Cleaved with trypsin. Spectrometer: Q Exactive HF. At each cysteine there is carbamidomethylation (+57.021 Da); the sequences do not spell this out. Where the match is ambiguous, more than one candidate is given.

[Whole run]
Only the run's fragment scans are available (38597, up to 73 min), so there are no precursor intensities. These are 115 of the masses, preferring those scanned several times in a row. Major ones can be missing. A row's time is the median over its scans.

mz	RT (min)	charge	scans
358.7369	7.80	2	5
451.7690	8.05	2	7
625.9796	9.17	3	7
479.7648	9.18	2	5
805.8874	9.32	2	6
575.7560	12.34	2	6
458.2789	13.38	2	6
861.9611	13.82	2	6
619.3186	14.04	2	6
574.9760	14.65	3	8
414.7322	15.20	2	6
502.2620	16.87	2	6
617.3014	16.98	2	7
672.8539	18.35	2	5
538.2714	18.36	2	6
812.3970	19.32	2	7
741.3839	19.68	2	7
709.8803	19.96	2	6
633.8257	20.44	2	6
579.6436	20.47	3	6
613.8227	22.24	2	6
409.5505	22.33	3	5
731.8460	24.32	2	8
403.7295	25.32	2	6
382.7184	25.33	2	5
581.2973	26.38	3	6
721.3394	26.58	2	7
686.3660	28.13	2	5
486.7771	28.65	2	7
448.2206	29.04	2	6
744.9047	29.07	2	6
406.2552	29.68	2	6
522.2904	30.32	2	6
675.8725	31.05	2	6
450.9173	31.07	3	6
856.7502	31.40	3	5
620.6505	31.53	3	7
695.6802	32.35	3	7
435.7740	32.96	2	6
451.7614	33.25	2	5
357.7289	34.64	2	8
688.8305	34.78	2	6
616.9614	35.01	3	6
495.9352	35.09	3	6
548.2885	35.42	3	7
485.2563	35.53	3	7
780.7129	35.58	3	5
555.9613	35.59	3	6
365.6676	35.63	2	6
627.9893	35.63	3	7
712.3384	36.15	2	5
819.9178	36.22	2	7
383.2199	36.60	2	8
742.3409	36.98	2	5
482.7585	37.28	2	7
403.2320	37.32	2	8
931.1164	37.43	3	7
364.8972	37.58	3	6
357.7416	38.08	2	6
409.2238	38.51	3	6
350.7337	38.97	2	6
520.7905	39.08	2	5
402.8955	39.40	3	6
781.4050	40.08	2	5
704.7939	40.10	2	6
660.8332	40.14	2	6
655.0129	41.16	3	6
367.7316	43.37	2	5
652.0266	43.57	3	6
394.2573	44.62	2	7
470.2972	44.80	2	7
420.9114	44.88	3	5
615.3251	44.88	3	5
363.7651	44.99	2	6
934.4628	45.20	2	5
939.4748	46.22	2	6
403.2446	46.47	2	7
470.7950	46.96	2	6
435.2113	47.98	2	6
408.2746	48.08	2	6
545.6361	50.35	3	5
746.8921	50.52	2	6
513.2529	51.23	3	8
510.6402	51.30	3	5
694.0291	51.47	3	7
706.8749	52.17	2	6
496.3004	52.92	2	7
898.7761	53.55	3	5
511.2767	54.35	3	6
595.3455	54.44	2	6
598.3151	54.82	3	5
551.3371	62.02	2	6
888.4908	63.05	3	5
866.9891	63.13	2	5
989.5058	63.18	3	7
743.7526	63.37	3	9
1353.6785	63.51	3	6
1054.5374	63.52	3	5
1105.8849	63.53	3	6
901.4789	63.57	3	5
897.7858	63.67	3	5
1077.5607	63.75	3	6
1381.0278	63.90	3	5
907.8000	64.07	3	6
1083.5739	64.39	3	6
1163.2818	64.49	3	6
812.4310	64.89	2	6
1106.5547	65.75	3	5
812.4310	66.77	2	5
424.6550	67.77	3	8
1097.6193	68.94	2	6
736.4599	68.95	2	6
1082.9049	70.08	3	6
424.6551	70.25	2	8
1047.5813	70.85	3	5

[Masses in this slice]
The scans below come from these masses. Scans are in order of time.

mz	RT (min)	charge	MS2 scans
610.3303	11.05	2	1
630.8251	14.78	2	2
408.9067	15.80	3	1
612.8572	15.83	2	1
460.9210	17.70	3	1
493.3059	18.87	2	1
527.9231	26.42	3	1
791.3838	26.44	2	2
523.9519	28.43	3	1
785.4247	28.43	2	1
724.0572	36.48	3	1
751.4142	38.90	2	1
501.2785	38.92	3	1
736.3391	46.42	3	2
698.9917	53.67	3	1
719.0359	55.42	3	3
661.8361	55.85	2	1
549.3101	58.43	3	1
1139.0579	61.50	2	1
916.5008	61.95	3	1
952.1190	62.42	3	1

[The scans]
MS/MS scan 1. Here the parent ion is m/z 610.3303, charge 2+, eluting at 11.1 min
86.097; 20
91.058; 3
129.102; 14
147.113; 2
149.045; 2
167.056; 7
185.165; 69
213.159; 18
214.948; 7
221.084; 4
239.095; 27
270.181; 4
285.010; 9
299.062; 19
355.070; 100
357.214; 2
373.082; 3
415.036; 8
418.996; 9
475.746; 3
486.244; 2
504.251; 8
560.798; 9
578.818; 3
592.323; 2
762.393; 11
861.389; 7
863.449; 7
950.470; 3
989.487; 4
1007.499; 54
Ion assignments: [(185.165, "a2"), (1007.499, "y10"), (86.097, "immonium L/I"), (213.159, "b2"), (129.102, "y1-H2O"), (762.393, "y7"), (560.798, "y11++"), (504.251, "y10++"), (863.449, "y8"), (989.487, "y10-H2O"), (270.181, "b3"), (950.470, "y9"), (475.746, "y9++"), (357.214, "b4"), (147.113, "y1")]
Likeliest peptide: VIGSTGSDEKVK (98%)

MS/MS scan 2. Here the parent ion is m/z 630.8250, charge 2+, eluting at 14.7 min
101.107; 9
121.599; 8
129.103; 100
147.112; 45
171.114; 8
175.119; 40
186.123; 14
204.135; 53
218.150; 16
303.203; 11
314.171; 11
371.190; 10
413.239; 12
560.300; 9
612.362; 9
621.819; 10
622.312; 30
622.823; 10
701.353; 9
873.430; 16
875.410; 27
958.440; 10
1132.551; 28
Ion assignments: [(129.103, "y1-H2O"), (204.135, "y2"), (147.112, "y1"), (622.312, "precursor-NH3++"), (1132.551, "y11"), (875.410, "y8"), (186.123, "b2"), (303.203, "y3"), (958.440, "b9"), (621.819, "precursor-H2O++"), (701.353, "b7"), (560.300, "y5"), (101.107, "a1")]
Likeliest peptide: KGSLDAEEQVGK (99%)

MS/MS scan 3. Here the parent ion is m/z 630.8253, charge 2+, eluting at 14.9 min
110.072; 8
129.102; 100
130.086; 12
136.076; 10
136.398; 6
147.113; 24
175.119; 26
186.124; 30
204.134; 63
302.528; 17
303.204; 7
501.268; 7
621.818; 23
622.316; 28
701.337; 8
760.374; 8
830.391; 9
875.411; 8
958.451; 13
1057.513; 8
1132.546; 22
Same precursor as scan 2 and at about the same time. Shared peaks include scan 2's b2, b7, b9, y1, y2, y3, y8 and y11.
Ion assignments: [(129.102, "y1-H2O"), (204.134, "y2"), (186.124, "b2"), (622.316, "precursor-NH3++"), (147.113, "y1"), (621.818, "precursor-H2O++"), (1132.546, "y11"), (958.451, "b9"), (130.086, "y1-NH3"), (830.391, "b8"), (1057.513, "b10"), (875.411, "y8"), (760.374, "y7"), (701.337, "b7"), (501.268, "b5"), (303.204, "y3")]
Likeliest peptide: KGSLDAEEQVGK (99%)

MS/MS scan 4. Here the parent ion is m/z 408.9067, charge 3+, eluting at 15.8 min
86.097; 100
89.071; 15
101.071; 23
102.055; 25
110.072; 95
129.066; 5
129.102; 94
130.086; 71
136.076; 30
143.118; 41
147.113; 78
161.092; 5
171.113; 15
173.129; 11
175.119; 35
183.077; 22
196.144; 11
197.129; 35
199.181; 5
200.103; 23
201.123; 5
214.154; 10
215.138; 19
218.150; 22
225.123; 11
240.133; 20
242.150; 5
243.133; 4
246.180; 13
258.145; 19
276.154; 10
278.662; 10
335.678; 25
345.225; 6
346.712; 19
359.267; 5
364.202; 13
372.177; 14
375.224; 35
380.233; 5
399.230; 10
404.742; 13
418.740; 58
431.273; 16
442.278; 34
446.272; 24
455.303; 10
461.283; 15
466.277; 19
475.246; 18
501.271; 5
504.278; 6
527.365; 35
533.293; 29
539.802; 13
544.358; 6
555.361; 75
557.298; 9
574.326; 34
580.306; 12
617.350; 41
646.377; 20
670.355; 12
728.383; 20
Ion assignments: [(86.097, "immonium L/I"), (110.072, "immonium H"), (129.102, "y1-H2O"), (147.113, "y1"), (555.361, "b5"), (130.086, "y1-NH3"), (418.740, "b8++"), (197.129, "internal LT-H2O"), (527.365, "a5"), (375.224, "b7++"), (442.278, "b4"), (533.293, "y5"), (335.678, "y6++"), (102.055, "immonium E"), (215.138, "internal LT"), (258.145, "y2-H2O"), (346.712, "b6++"), (466.277, "b9-H2O++"), (539.802, "b10++"), (670.355, "y6"), (225.123, "internal IE-H2O"), (173.129, "internal SI-CO"), (276.154, "y2"), (201.123, "internal SI"), (243.133, "internal IE")]
Likeliest peptide: RLTALHGSIEK (99%)

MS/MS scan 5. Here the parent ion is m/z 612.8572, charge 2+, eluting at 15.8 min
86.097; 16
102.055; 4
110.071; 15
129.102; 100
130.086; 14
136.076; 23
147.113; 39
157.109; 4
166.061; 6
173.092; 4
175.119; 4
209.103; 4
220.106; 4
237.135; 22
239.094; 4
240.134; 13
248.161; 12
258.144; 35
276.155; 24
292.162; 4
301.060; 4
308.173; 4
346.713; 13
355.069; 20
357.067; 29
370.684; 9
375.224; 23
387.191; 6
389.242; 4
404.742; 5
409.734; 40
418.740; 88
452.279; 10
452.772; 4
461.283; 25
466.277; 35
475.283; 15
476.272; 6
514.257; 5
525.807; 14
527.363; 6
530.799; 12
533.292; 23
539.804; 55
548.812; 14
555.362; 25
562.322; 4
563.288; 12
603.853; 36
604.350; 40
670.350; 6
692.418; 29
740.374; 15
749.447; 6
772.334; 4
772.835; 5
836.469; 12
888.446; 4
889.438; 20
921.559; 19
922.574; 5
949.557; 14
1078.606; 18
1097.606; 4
Same neutral mass as scan 4, at another charge and at about the same time. Shared peaks include scan 4's b6++, b7++, b8++, b10++, y1, y2, y5 and y6.
Ion assignments: [(129.102, "y1-H2O"), (418.740, "b8++"), (539.804, "b10++"), (409.734, "b8-H2O++"), (604.350, "precursor-H2O++ 13C"), (147.113, "y1"), (603.853, "precursor-H2O++"), (466.277, "b9-H2O++"), (258.144, "y2-H2O"), (692.418, "b6"), (555.362, "b5"), (276.155, "y2"), (533.292, "y5"), (375.224, "b7++"), (921.559, "a9"), (1078.606, "b10"), (86.097, "immonium L/I"), (475.283, "b9++"), (110.071, "immonium H"), (130.086, "y1-NH3"), (949.557, "b9"), (346.713, "b6++"), (836.469, "b8"), (530.799, "b10-H2O++"), (670.350, "y6"), (749.447, "b7"), (476.272, "y4"), (527.363, "a5"), (308.173, "internal LHG"), (173.092, "internal TA"), (389.242, "y3"), (102.055, "immonium E")]
Likeliest peptide: RLTALHGSIEK (99%)

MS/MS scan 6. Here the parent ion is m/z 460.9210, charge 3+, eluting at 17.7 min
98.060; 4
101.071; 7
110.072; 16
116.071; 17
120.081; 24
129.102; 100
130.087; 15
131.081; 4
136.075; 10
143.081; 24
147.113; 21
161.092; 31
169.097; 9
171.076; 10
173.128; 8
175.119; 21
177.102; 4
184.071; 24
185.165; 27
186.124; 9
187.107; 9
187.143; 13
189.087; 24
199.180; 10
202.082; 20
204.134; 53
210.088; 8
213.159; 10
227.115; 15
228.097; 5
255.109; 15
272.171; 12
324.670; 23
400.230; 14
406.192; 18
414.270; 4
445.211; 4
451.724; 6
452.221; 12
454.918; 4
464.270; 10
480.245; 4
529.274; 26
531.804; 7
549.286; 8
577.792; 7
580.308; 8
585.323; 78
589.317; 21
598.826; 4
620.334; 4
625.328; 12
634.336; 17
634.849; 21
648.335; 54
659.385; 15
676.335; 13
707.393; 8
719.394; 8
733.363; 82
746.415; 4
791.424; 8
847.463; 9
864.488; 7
Ion assignments: [(129.102, "y1-H2O"), (204.134, "y2"), (120.081, "immonium F"), (147.113, "y1"), (589.317, "b10++"), (406.192, "y4"), (634.336, "y11++"), (659.385, "b5"), (130.087, "y1-NH3"), (625.328, "y11-H2O++"), (199.180, "a2"), (187.107, "y2-NH3"), (186.124, "y2-H2O"), (847.463, "b7"), (580.308, "b10-H2O++"), (577.792, "y10++"), (531.804, "b9++"), (454.918, "precursor-H2O+++")]
Likeliest peptide: LLRFETSKSDGK (98%)

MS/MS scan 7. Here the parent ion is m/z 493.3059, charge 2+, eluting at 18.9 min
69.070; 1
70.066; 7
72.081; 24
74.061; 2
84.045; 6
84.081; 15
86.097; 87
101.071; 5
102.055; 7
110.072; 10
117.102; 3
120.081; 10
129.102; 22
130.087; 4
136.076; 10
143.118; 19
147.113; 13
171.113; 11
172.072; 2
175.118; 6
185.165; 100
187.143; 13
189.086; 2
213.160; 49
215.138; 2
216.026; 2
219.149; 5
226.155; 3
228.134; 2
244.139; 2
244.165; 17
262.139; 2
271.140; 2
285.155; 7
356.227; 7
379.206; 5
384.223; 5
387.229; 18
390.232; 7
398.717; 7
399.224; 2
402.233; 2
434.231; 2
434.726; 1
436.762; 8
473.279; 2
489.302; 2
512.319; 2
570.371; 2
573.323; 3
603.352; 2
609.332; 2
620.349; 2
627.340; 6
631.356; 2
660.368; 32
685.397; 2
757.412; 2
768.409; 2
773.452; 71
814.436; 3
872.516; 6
Ion assignments: [(185.165, "a2"), (86.097, "immonium L/I"), (773.452, "y7"), (213.160, "b2"), (660.368, "y6"), (72.081, "immonium V"), (129.102, "y1-H2O"), (143.118, "internal LG-CO"), (387.229, "y7++"), (84.081, "immonium K-NH3"), (147.113, "y1"), (171.113, "internal LG"), (436.762, "y8++"), (390.232, "y3"), (285.155, "internal LGN"), (872.516, "y8"), (384.223, "internal VLGN"), (130.087, "y1-NH3"), (489.302, "y4"), (262.139, "y2"), (603.352, "y5"), (271.140, "internal GNV"), (172.072, "internal GN")]
Likeliest peptide: IVLGNVKDK (99%)

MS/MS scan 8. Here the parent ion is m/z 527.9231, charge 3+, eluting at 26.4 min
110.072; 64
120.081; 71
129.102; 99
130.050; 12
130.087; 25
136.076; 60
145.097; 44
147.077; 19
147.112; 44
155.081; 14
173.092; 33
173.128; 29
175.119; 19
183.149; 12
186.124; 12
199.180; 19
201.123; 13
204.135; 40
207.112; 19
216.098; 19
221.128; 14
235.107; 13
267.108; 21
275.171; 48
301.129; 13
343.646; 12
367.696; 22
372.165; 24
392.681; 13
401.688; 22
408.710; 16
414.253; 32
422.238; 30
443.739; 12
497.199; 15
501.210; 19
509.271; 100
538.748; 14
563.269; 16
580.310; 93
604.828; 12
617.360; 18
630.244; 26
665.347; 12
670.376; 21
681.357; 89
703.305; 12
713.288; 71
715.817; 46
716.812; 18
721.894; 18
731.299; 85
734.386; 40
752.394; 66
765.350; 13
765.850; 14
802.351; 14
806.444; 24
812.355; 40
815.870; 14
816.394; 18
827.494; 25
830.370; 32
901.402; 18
Ion assignments: [(509.271, "y5"), (129.102, "y1-H2O"), (580.310, "y6"), (681.357, "y7"), (731.299, "b6"), (713.288, "b6-H2O"), (120.081, "immonium F"), (752.394, "y8"), (110.072, "immonium H"), (136.076, "immonium Y"), (275.171, "y3"), (147.112, "y1"), (145.097, "internal AT-CO"), (204.135, "y2"), (734.386, "y8-H2O"), (812.355, "b7-H2O"), (173.092, "internal AT"), (830.370, "b7"), (422.238, "y4"), (173.128, "internal TV-CO"), (630.244, "b5"), (130.087, "y1-NH3"), (372.165, "b3"), (367.696, "y8-H2O++"), (267.108, "internal HE"), (501.210, "b4"), (207.112, "a2"), (901.402, "b8"), (497.199, "internal HEET"), (155.081, "internal AT-H2O"), (235.107, "b2"), (201.123, "internal TV"), (186.124, "y2-H2O"), (703.305, "a6")]
Likeliest peptide: YAHEETVATASFAGK (99%)

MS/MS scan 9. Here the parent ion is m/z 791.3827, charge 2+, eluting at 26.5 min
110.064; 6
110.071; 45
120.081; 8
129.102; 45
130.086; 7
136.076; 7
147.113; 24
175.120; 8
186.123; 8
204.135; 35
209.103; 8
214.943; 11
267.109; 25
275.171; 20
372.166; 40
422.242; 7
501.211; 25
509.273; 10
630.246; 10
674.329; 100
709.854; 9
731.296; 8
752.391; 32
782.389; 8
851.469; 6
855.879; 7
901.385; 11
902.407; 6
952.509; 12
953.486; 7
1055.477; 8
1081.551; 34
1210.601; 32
The same neutral mass as scan 8, at another charge and at about the same time. The peaks in common include scan 8's b5, b6, y1, y2, y3, y4, y5 and y8.
Ion assignments: [(674.329, "y13++"), (110.071, "immonium H"), (129.102, "y1-H2O"), (372.166, "b3"), (204.135, "y2"), (1081.551, "y11"), (752.391, "y8"), (1210.601, "y12"), (501.211, "b4"), (267.109, "internal HE"), (147.113, "y1"), (275.171, "y3"), (952.509, "y10"), (509.273, "y5"), (630.246, "b5"), (709.854, "y14++"), (120.081, "immonium F"), (186.123, "y2-H2O"), (209.103, "internal AH"), (1055.477, "b10-H2O"), (731.296, "b6"), (782.389, "precursor-H2O++"), (136.076, "immonium Y"), (130.086, "y1-NH3"), (422.242, "y4"), (851.469, "y9")]
Likeliest peptide: YAHEETVATASFAGK (99%)

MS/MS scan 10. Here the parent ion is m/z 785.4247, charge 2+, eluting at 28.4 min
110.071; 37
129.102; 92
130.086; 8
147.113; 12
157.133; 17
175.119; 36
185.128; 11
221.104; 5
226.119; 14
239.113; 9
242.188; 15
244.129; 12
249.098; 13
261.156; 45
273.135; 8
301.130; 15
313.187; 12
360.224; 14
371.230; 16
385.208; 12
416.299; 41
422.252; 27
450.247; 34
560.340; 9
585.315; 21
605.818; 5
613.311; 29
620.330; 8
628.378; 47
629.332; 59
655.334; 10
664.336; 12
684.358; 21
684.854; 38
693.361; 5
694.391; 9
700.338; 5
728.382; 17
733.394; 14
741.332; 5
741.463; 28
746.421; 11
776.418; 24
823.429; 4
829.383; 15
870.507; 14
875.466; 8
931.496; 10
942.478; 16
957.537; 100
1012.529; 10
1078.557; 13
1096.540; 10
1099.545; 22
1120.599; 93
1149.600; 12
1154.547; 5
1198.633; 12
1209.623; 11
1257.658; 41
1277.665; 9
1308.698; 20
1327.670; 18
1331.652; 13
Ion assignments: [(957.537, "y8"), (1120.599, "y9"), (629.332, "y10++"), (628.378, "y5"), (416.299, "y3"), (1257.658, "y10"), (684.854, "y11-NH3++"), (110.071, "immonium H"), (175.119, "y1"), (450.247, "b4"), (613.311, "b5"), (741.463, "y6"), (422.252, "a4"), (776.418, "precursor-H2O++"), (684.358, "y11-H2O++"), (585.315, "a5"), (157.133, "a2"), (942.478, "b8"), (371.230, "y6++"), (242.188, "internal IK"), (829.383, "b7"), (301.130, "internal HY"), (870.507, "y7"), (313.187, "b3"), (185.128, "b2"), (273.135, "internal HY-CO"), (620.330, "y10-H2O++"), (693.361, "y11++"), (700.338, "b6"), (1154.547, "b10")]
Likeliest peptide: ALQHYSELPDIKR (99%)

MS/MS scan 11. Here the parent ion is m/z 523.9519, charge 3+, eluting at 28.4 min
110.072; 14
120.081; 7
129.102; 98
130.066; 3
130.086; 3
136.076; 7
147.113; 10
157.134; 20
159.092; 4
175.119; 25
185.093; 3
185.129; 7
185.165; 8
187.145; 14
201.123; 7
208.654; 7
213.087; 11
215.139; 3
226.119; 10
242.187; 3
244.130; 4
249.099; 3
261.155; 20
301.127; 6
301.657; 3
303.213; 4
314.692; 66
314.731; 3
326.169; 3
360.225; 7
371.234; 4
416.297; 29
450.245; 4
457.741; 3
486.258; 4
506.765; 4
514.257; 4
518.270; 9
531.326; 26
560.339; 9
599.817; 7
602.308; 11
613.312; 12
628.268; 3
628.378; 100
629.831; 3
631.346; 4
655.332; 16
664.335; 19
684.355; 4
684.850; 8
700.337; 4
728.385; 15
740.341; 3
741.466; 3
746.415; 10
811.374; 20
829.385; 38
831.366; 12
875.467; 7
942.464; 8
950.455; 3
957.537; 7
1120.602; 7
Same neutral mass as scan 10, in a different charge state and at about the same time. Recurring here: that scan's b8, y1, y3, y5, y6, y6++, y8 and y9.
Ion assignments: [(628.378, "y5"), (314.692, "y5++"), (829.385, "b7"), (416.297, "y3"), (531.326, "y4"), (175.119, "y1"), (157.134, "a2"), (811.374, "b7-H2O"), (110.072, "immonium H"), (613.312, "b5"), (213.087, "internal PD"), (518.270, "precursor-NH3+++"), (684.850, "y11-NH3++"), (942.464, "b8"), (957.537, "y8"), (1120.602, "y9"), (208.654, "y3++"), (185.129, "b2"), (136.076, "immonium Y"), (450.245, "b4"), (303.213, "y2"), (371.234, "y6++"), (684.355, "y11-H2O++"), (700.337, "b6"), (242.187, "internal IK"), (741.466, "y6"), (185.093, "internal PD-CO"), (326.169, "internal LPD")]
Likeliest peptide: ALQHYSELPDIKR (99%)

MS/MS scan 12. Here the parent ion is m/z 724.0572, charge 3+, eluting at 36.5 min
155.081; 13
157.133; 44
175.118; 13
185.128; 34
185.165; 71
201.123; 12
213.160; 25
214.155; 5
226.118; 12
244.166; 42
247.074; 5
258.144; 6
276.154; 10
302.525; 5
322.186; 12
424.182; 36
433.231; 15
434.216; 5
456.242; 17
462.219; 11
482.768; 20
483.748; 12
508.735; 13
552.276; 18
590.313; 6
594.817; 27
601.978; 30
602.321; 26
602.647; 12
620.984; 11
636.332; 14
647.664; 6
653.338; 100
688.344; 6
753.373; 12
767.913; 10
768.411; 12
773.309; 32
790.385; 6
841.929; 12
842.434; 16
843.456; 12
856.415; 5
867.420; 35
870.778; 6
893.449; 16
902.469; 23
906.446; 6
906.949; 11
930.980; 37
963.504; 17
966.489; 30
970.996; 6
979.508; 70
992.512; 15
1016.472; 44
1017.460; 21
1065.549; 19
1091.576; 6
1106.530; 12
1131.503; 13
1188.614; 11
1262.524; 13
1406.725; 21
Ion assignments: [(653.338, "y18+++"), (185.165, "a2"), (979.508, "y18++"), (930.980, "y17++"), (424.182, "internal PGPGD"), (867.420, "y7"), (966.489, "y8"), (213.160, "b2"), (902.469, "y16++"), (1406.725, "y12"), (1065.549, "y9"), (552.276, "internal PGPGDK"), (893.449, "y16-H2O++"), (992.512, "b10"), (636.332, "b7"), (753.373, "y6"), (843.456, "b9-H2O"), (768.411, "y13++ 13C"), (483.748, "y8++"), (620.984, "y17+++"), (462.219, "y4"), (276.154, "y2"), (767.913, "y13++"), (590.313, "y5"), (970.996, "y18-NH3++"), (258.144, "y2-H2O"), (434.216, "y7++")]
Likeliest peptide: VIPGPGDKPMIVVNYKGEEK (99%)

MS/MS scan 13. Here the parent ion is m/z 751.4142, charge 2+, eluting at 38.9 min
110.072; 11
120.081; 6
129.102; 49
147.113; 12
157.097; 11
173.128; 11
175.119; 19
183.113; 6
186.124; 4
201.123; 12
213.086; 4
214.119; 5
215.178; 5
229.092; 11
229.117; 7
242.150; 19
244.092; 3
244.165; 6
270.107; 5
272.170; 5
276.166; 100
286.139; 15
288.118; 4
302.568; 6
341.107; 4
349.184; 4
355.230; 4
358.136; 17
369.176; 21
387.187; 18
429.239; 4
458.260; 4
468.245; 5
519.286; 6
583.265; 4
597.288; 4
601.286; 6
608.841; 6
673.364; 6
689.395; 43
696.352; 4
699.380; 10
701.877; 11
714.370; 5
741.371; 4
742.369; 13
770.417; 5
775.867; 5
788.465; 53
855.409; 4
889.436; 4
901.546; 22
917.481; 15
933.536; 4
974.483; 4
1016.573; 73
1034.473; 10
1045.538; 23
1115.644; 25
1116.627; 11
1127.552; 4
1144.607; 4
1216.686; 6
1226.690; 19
Ion assignments: [(276.166, "y2"), (1016.573, "y9"), (788.465, "y7"), (129.102, "a2"), (689.395, "y6"), (1115.644, "y10"), (901.546, "y8"), (369.176, "b4-H2O"), (175.119, "y1"), (387.187, "b4"), (286.139, "b3"), (201.123, "internal TV"), (173.128, "internal TV-CO"), (157.097, "b2"), (701.877, "y13++"), (229.117, "internal DI"), (1216.686, "y11"), (608.841, "y11++"), (601.286, "b6"), (673.364, "y12++"), (183.113, "internal TV-H2O"), (714.370, "b7"), (270.107, "internal GET-H2O"), (468.245, "b5-H2O"), (288.118, "internal GET"), (458.260, "internal VKET"), (696.352, "b7-H2O"), (583.265, "b6-H2O")]
Likeliest peptide: VGETVDIVGVKETR (45%); or VGETVDIVGVKD(+14.02)TR (30%); or VGETVDIVGVK(+14.02)DTR (5%)

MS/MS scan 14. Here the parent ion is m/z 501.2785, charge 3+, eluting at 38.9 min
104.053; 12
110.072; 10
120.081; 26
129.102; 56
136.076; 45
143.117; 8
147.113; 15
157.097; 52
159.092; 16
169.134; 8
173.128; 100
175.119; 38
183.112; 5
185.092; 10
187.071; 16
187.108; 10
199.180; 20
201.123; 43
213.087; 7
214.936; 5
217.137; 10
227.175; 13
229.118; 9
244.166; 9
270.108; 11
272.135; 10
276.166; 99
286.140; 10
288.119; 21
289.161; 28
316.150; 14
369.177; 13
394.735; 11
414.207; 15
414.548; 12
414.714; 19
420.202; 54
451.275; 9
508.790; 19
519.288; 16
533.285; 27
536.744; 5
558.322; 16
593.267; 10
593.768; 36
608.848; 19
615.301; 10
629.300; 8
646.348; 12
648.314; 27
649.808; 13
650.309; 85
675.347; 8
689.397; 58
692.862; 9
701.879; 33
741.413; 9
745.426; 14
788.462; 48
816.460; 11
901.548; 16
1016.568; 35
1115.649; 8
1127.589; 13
Ion assignments: [(276.166, "y2"), (689.397, "y6"), (129.102, "a2"), (157.097, "b2"), (788.462, "y7"), (175.119, "y1"), (1016.568, "y9"), (701.879, "y13++"), (288.119, "internal GET"), (608.848, "y11++"), (508.790, "y9++"), (558.322, "y10++"), (901.548, "y8"), (316.150, "internal TVD"), (369.177, "b4-H2O"), (270.108, "internal GET-H2O"), (394.735, "y7++"), (286.140, "b3"), (451.275, "y8++"), (1115.649, "y10")]
Likeliest peptide: VGETVDIVGVKETR (55%); or IGDTVDIVGLKDTR (15%); or VGETVDIVGVKD(+14.02)TR (15%)

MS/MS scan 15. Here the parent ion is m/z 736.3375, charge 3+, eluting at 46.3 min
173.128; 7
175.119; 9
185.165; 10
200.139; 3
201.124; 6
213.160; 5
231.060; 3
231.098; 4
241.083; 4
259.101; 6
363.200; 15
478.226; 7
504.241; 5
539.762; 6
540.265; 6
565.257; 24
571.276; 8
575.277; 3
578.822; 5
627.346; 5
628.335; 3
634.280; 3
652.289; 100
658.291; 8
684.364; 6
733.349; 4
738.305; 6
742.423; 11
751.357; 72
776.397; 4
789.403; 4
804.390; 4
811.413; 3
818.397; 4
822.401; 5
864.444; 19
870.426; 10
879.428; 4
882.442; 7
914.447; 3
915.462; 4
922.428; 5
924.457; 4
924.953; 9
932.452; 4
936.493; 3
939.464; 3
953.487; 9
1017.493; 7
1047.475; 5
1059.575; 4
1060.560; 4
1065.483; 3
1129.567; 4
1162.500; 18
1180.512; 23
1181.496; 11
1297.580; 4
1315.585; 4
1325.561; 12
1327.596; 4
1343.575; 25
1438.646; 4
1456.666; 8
Ion assignments: [(652.289, "y6"), (751.357, "y7"), (1343.575, "b12"), (565.257, "y5"), (1180.512, "b11"), (864.444, "y8"), (1162.500, "b11-H2O"), (1325.561, "b12-H2O"), (185.165, "internal LV-CO"), (1456.666, "b13"), (478.226, "y4"), (822.401, "b7"), (213.160, "internal LV"), (1047.475, "b10-H2O"), (231.098, "a2"), (241.083, "b2-H2O"), (733.349, "y7-H2O"), (1438.646, "b13-H2O"), (804.390, "b7-H2O"), (879.428, "b8"), (932.452, "b9-H2O"), (818.397, "y15++"), (1315.585, "a12"), (634.280, "y6-H2O"), (1065.483, "b10"), (939.464, "y17++"), (231.060, "internal DD")]
Likeliest peptide: Q(+0.98)EALEHLGADDYLVSSDTDK (90%)

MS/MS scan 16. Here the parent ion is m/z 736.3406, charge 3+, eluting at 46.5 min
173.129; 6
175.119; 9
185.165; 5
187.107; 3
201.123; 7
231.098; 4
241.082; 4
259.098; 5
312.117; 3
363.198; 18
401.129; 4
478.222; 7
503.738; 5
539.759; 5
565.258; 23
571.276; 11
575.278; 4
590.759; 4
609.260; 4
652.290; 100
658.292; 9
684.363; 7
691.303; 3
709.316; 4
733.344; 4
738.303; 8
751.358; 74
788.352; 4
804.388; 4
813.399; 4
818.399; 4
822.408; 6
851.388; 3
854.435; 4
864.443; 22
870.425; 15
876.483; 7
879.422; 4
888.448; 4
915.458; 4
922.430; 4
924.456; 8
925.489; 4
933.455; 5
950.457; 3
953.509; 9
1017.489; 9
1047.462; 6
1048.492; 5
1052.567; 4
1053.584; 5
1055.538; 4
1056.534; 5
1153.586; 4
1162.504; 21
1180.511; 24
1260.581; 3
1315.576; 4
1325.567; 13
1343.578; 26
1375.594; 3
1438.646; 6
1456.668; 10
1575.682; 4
Same precursor as scan 15 and at about the same time. The peaks in common include that scan's b8, b11, b12, b13, y4, y6, y7 and y8.
Ion assignments: [(652.290, "y6"), (751.358, "y7"), (1343.578, "b12"), (1180.511, "b11"), (864.443, "y8"), (1162.504, "b11-H2O"), (1325.567, "b12-H2O"), (1456.668, "b13"), (478.222, "y4"), (822.408, "b7"), (1438.646, "b13-H2O"), (1047.462, "b10-H2O"), (590.759, "b11++"), (231.098, "a2"), (241.082, "b2-H2O"), (804.388, "b7-H2O"), (879.422, "b8"), (733.344, "y7-H2O"), (709.316, "b6"), (187.107, "internal VS"), (691.303, "b6-H2O"), (312.117, "b3-H2O"), (950.457, "b9")]
Likeliest peptide: Q(+0.98)EALEHLGADDYLVSSDTDK (90%)

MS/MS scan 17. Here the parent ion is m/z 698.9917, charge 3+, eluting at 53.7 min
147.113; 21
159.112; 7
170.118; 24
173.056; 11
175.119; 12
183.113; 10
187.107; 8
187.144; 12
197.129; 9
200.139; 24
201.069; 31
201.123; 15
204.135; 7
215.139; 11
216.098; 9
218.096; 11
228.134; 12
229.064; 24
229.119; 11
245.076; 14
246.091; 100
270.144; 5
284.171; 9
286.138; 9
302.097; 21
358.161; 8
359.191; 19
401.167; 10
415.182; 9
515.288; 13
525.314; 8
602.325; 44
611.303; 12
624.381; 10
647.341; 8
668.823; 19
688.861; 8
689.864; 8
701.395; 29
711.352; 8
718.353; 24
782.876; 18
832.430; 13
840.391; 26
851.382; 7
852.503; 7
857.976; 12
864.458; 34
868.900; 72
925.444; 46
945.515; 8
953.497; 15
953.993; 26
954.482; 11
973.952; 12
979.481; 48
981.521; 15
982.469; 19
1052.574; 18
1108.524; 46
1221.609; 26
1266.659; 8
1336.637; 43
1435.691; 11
Ion assignments: [(246.091, "b2"), (868.900, "b15++"), (979.481, "y8"), (925.444, "y16++"), (1108.524, "y9"), (602.325, "y5"), (1336.637, "y11"), (864.458, "y7"), (701.395, "y6"), (840.391, "y14++"), (1221.609, "y10"), (229.064, "b2-NH3"), (718.353, "y12++"), (200.139, "internal NL-CO"), (147.113, "y1"), (302.097, "internal GDE"), (982.469, "y17++"), (668.823, "y11++"), (359.191, "y3"), (782.876, "y13++"), (201.123, "internal EV-CO"), (245.076, "internal DE"), (515.288, "y4"), (228.134, "internal NL"), (611.303, "y10++"), (973.952, "y17-NH3++"), (229.119, "internal EV"), (173.056, "internal GD"), (218.096, "a2"), (1435.691, "y12"), (401.167, "internal GDEV"), (415.182, "internal LGDE"), (286.138, "internal LGD"), (187.107, "internal VS"), (358.161, "internal DLE"), (159.112, "internal VS-CO")]
Likeliest peptide: MNLGDEVDLEDYVSRPDK (99%)

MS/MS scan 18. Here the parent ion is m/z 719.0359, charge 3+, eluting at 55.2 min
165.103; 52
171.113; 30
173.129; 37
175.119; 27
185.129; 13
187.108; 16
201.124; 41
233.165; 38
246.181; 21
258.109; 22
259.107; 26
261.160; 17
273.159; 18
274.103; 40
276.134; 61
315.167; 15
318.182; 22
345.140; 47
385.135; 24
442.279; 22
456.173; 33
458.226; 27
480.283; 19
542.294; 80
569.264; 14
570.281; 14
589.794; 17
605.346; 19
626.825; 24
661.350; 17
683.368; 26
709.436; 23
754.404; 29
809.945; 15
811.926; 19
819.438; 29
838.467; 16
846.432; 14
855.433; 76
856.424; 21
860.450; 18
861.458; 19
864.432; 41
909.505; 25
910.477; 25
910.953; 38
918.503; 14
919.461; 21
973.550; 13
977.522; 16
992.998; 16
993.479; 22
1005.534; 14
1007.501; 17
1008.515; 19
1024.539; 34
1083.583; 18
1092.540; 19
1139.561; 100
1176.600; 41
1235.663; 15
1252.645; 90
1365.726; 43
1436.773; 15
Ion assignments: [(864.432, "y9"), (175.119, "y1"), (1092.540, "y11"), (661.350, "y18+++"), (589.794, "b9++"), (977.522, "y10"), (846.432, "y9-H2O"), (918.503, "y17-NH3++")]
Likeliest peptide: (+42.01)-MEKYELVKDIGSGNFGVAR (55%)

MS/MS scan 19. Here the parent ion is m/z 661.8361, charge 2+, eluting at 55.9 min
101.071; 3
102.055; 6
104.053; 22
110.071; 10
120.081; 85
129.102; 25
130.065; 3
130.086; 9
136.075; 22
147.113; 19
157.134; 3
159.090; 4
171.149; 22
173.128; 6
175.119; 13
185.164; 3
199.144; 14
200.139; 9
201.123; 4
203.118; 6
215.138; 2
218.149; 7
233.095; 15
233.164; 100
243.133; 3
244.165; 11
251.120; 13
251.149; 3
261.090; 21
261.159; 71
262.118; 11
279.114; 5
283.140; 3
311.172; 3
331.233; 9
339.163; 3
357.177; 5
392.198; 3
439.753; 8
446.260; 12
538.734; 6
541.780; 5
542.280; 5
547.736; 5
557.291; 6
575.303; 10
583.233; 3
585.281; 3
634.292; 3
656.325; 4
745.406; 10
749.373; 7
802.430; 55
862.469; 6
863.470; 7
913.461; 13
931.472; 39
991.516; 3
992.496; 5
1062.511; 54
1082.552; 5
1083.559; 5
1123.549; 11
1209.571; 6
Ion assignments: [(233.164, "a2"), (120.081, "immonium F"), (261.159, "b2"), (802.430, "y8"), (1062.511, "y10"), (931.472, "y9"), (129.102, "y1-H2O"), (104.053, "immonium M"), (261.090, "internal ME"), (147.113, "y1"), (233.095, "internal ME-CO"), (913.461, "y9-H2O"), (251.120, "internal FM-CO"), (446.260, "y4"), (575.303, "y5"), (745.406, "y7"), (200.139, "y2-H2O"), (130.086, "y1-NH3"), (331.233, "y3"), (218.149, "y2"), (1209.571, "y11"), (102.055, "immonium E"), (557.291, "y5-H2O"), (279.114, "internal FM"), (357.177, "internal EGGI"), (201.123, "y2-NH3"), (243.133, "internal IE"), (392.198, "b3"), (215.138, "internal IE-CO")]
Likeliest peptide: LFMEGGIEDLAK (99%)

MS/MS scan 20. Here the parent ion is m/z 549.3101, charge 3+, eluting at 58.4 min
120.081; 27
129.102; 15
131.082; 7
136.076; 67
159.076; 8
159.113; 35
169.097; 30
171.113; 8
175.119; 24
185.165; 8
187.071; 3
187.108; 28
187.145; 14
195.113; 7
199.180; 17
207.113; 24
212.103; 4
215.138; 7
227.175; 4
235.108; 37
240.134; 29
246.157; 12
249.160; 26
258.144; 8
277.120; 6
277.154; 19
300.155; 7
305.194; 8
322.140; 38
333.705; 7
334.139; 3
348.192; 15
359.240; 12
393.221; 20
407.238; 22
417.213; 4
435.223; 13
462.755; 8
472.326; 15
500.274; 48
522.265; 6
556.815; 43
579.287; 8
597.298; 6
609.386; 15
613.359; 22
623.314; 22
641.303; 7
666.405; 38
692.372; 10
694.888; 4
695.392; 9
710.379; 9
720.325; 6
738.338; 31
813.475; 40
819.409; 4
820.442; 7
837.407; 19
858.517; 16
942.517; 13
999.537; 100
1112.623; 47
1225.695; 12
Ion assignments: [(999.537, "y9"), (136.076, "immonium Y"), (500.274, "y9++"), (1112.623, "y10"), (556.815, "y10++"), (813.475, "y7"), (666.405, "y6"), (322.140, "internal SAY"), (235.108, "internal AY"), (159.113, "a2"), (169.097, "b2-H2O"), (240.134, "b3-H2O"), (187.108, "b2"), (120.081, "immonium F"), (249.160, "internal YI-CO"), (175.119, "y1"), (207.113, "internal AY-CO"), (613.359, "y11++"), (407.238, "y7++"), (277.154, "internal YI"), (199.180, "internal IL-CO"), (348.192, "internal AYI"), (609.386, "y5"), (472.326, "y4"), (942.517, "y8"), (435.223, "internal SAYI"), (246.157, "y2"), (359.240, "y3"), (1225.695, "y11"), (171.113, "internal LG"), (462.755, "y8-H2O++"), (258.144, "b3"), (305.194, "y5++"), (159.076, "internal SA"), (300.155, "internal LGE"), (131.082, "internal SA-CO"), (333.705, "y6++"), (277.120, "internal EF"), (227.175, "internal IL"), (694.888, "y12++"), (187.071, "internal GE"), (334.139, "internal GEF")]
Likeliest peptide: VSAYILGEFGHLLAR (90%)

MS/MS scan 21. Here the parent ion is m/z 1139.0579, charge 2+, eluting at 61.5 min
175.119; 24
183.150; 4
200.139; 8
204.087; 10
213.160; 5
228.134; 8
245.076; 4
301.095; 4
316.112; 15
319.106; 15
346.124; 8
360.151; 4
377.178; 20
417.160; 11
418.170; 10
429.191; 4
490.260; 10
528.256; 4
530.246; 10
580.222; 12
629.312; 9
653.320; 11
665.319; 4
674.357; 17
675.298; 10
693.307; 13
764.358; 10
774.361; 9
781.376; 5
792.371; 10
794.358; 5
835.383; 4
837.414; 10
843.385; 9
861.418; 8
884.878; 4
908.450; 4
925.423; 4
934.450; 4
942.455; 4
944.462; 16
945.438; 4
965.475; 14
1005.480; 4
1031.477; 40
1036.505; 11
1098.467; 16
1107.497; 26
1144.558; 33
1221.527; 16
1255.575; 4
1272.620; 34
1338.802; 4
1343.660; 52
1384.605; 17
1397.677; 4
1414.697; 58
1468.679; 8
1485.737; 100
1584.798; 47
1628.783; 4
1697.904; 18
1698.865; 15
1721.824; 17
Ion assignments: [(1485.737, "y13"), (1414.697, "y12"), (1343.660, "y11"), (1584.798, "y14"), (1031.477, "y8"), (1272.620, "y10"), (1144.558, "y9"), (175.119, "y1"), (377.178, "y3"), (1697.904, "y15"), (944.462, "y7"), (316.112, "internal DEA"), (693.307, "b6"), (580.222, "b5"), (417.160, "internal TDEA"), (653.320, "y5"), (764.358, "y6-NH3"), (792.371, "b7"), (490.260, "y4"), (675.298, "b6-H2O"), (774.361, "b7-H2O"), (346.124, "internal TDE"), (1468.679, "y13-NH3"), (781.376, "y6"), (213.160, "internal LV"), (934.450, "b9"), (1005.480, "b10"), (1397.677, "y12-NH3"), (245.076, "internal DE"), (360.151, "y3-NH3"), (1255.575, "y10-NH3")]
Likeliest peptide: YTDEALVAAAQLSYQYISDR (99%)

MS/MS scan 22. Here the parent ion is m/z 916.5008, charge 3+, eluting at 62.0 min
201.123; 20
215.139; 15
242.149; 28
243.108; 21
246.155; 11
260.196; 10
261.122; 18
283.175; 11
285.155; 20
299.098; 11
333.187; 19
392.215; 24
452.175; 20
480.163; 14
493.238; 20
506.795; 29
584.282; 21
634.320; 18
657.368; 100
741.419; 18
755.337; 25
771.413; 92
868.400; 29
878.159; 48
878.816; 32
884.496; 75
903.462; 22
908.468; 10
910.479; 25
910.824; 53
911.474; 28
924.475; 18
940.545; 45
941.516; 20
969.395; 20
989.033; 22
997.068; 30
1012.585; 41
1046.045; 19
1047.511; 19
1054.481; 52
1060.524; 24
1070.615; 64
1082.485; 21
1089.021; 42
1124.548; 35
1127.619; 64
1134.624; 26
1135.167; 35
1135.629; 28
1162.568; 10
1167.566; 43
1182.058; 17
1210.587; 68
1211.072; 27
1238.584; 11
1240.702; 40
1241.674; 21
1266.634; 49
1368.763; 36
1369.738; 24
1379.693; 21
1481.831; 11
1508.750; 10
Ion assignments: [(657.368, "y6"), (771.413, "y7"), (884.496, "y8"), (1070.615, "y19++"), (1127.619, "y10"), (910.824, "precursor-NH3+++"), (1054.481, "b10"), (1266.634, "b12"), (940.545, "y17++"), (1167.566, "b11"), (1012.585, "y9"), (1240.702, "y11"), (1368.763, "y12"), (997.068, "y18++"), (506.795, "y9++"), (242.149, "internal LQ"), (910.479, "precursor-H2O+++"), (755.337, "b7"), (989.033, "b18++"), (584.282, "b11++"), (1046.045, "b19++"), (333.187, "y3"), (741.419, "y13++"), (299.098, "b4-H2O"), (1481.831, "y13")]
Likeliest peptide: DGSGYKFLGEIVLQLDKLNPQVASR (90%)

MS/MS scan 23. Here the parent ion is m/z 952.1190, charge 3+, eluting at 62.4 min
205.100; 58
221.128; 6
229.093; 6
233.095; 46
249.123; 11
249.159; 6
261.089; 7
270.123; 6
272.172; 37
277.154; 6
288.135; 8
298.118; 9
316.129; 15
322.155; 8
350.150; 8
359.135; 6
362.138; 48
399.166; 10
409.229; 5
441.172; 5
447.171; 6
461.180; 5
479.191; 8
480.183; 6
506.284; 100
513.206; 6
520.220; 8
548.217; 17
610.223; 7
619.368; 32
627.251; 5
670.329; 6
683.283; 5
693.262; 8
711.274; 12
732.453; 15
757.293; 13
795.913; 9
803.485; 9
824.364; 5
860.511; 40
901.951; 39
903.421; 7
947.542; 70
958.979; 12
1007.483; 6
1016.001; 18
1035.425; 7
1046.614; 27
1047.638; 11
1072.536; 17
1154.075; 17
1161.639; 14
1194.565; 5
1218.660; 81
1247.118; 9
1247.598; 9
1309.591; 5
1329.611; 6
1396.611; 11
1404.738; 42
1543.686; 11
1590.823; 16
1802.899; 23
Ion assignments: [(506.284, "y4"), (205.100, "a2"), (233.095, "b2"), (860.511, "y8"), (272.172, "y2"), (619.368, "y5"), (732.453, "y6"), (757.293, "internal PDWWGD"), (399.166, "internal PDW"), (803.485, "y7"), (513.206, "internal NPDW"), (359.135, "internal WGD"), (409.229, "y3"), (441.172, "internal NNPD")]
Likeliest peptide: TMDWYINNPDWWGDVTGALLPHPR (90%)

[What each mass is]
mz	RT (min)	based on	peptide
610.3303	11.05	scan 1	VIGSTGSDEKVK
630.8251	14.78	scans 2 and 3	KGSLDAEEQVGK
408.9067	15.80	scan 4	RLTALHGSIEK
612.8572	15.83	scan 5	RLTALHGSIEK
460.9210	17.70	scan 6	LLRFETSKSDGK
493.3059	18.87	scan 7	IVLGNVKDK
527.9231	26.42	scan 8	YAHEETVATASFAGK
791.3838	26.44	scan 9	YAHEETVATASFAGK
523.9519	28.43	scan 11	ALQHYSELPDIKR
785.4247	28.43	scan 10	ALQHYSELPDIKR
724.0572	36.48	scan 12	VIPGPGDKPMIVVNYKGEEK
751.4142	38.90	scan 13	VGETVDIVGVKETR (only a guess)
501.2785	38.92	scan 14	VGETVDIVGVKETR (uncertain)
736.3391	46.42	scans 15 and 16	Q(+0.98)EALEHLGADDYLVSSDTDK
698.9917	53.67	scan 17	MNLGDEVDLEDYVSRPDK
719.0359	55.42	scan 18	(+42.01)-MEKYELVKDIGSGNFGVAR (uncertain)
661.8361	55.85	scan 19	LFMEGGIEDLAK
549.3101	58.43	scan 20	VSAYILGEFGHLLAR
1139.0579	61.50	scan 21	YTDEALVAAAQLSYQYISDR
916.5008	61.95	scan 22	DGSGYKFLGEIVLQLDKLNPQVASR
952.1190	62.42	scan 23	TMDWYINNPDWWGDVTGALLPHPR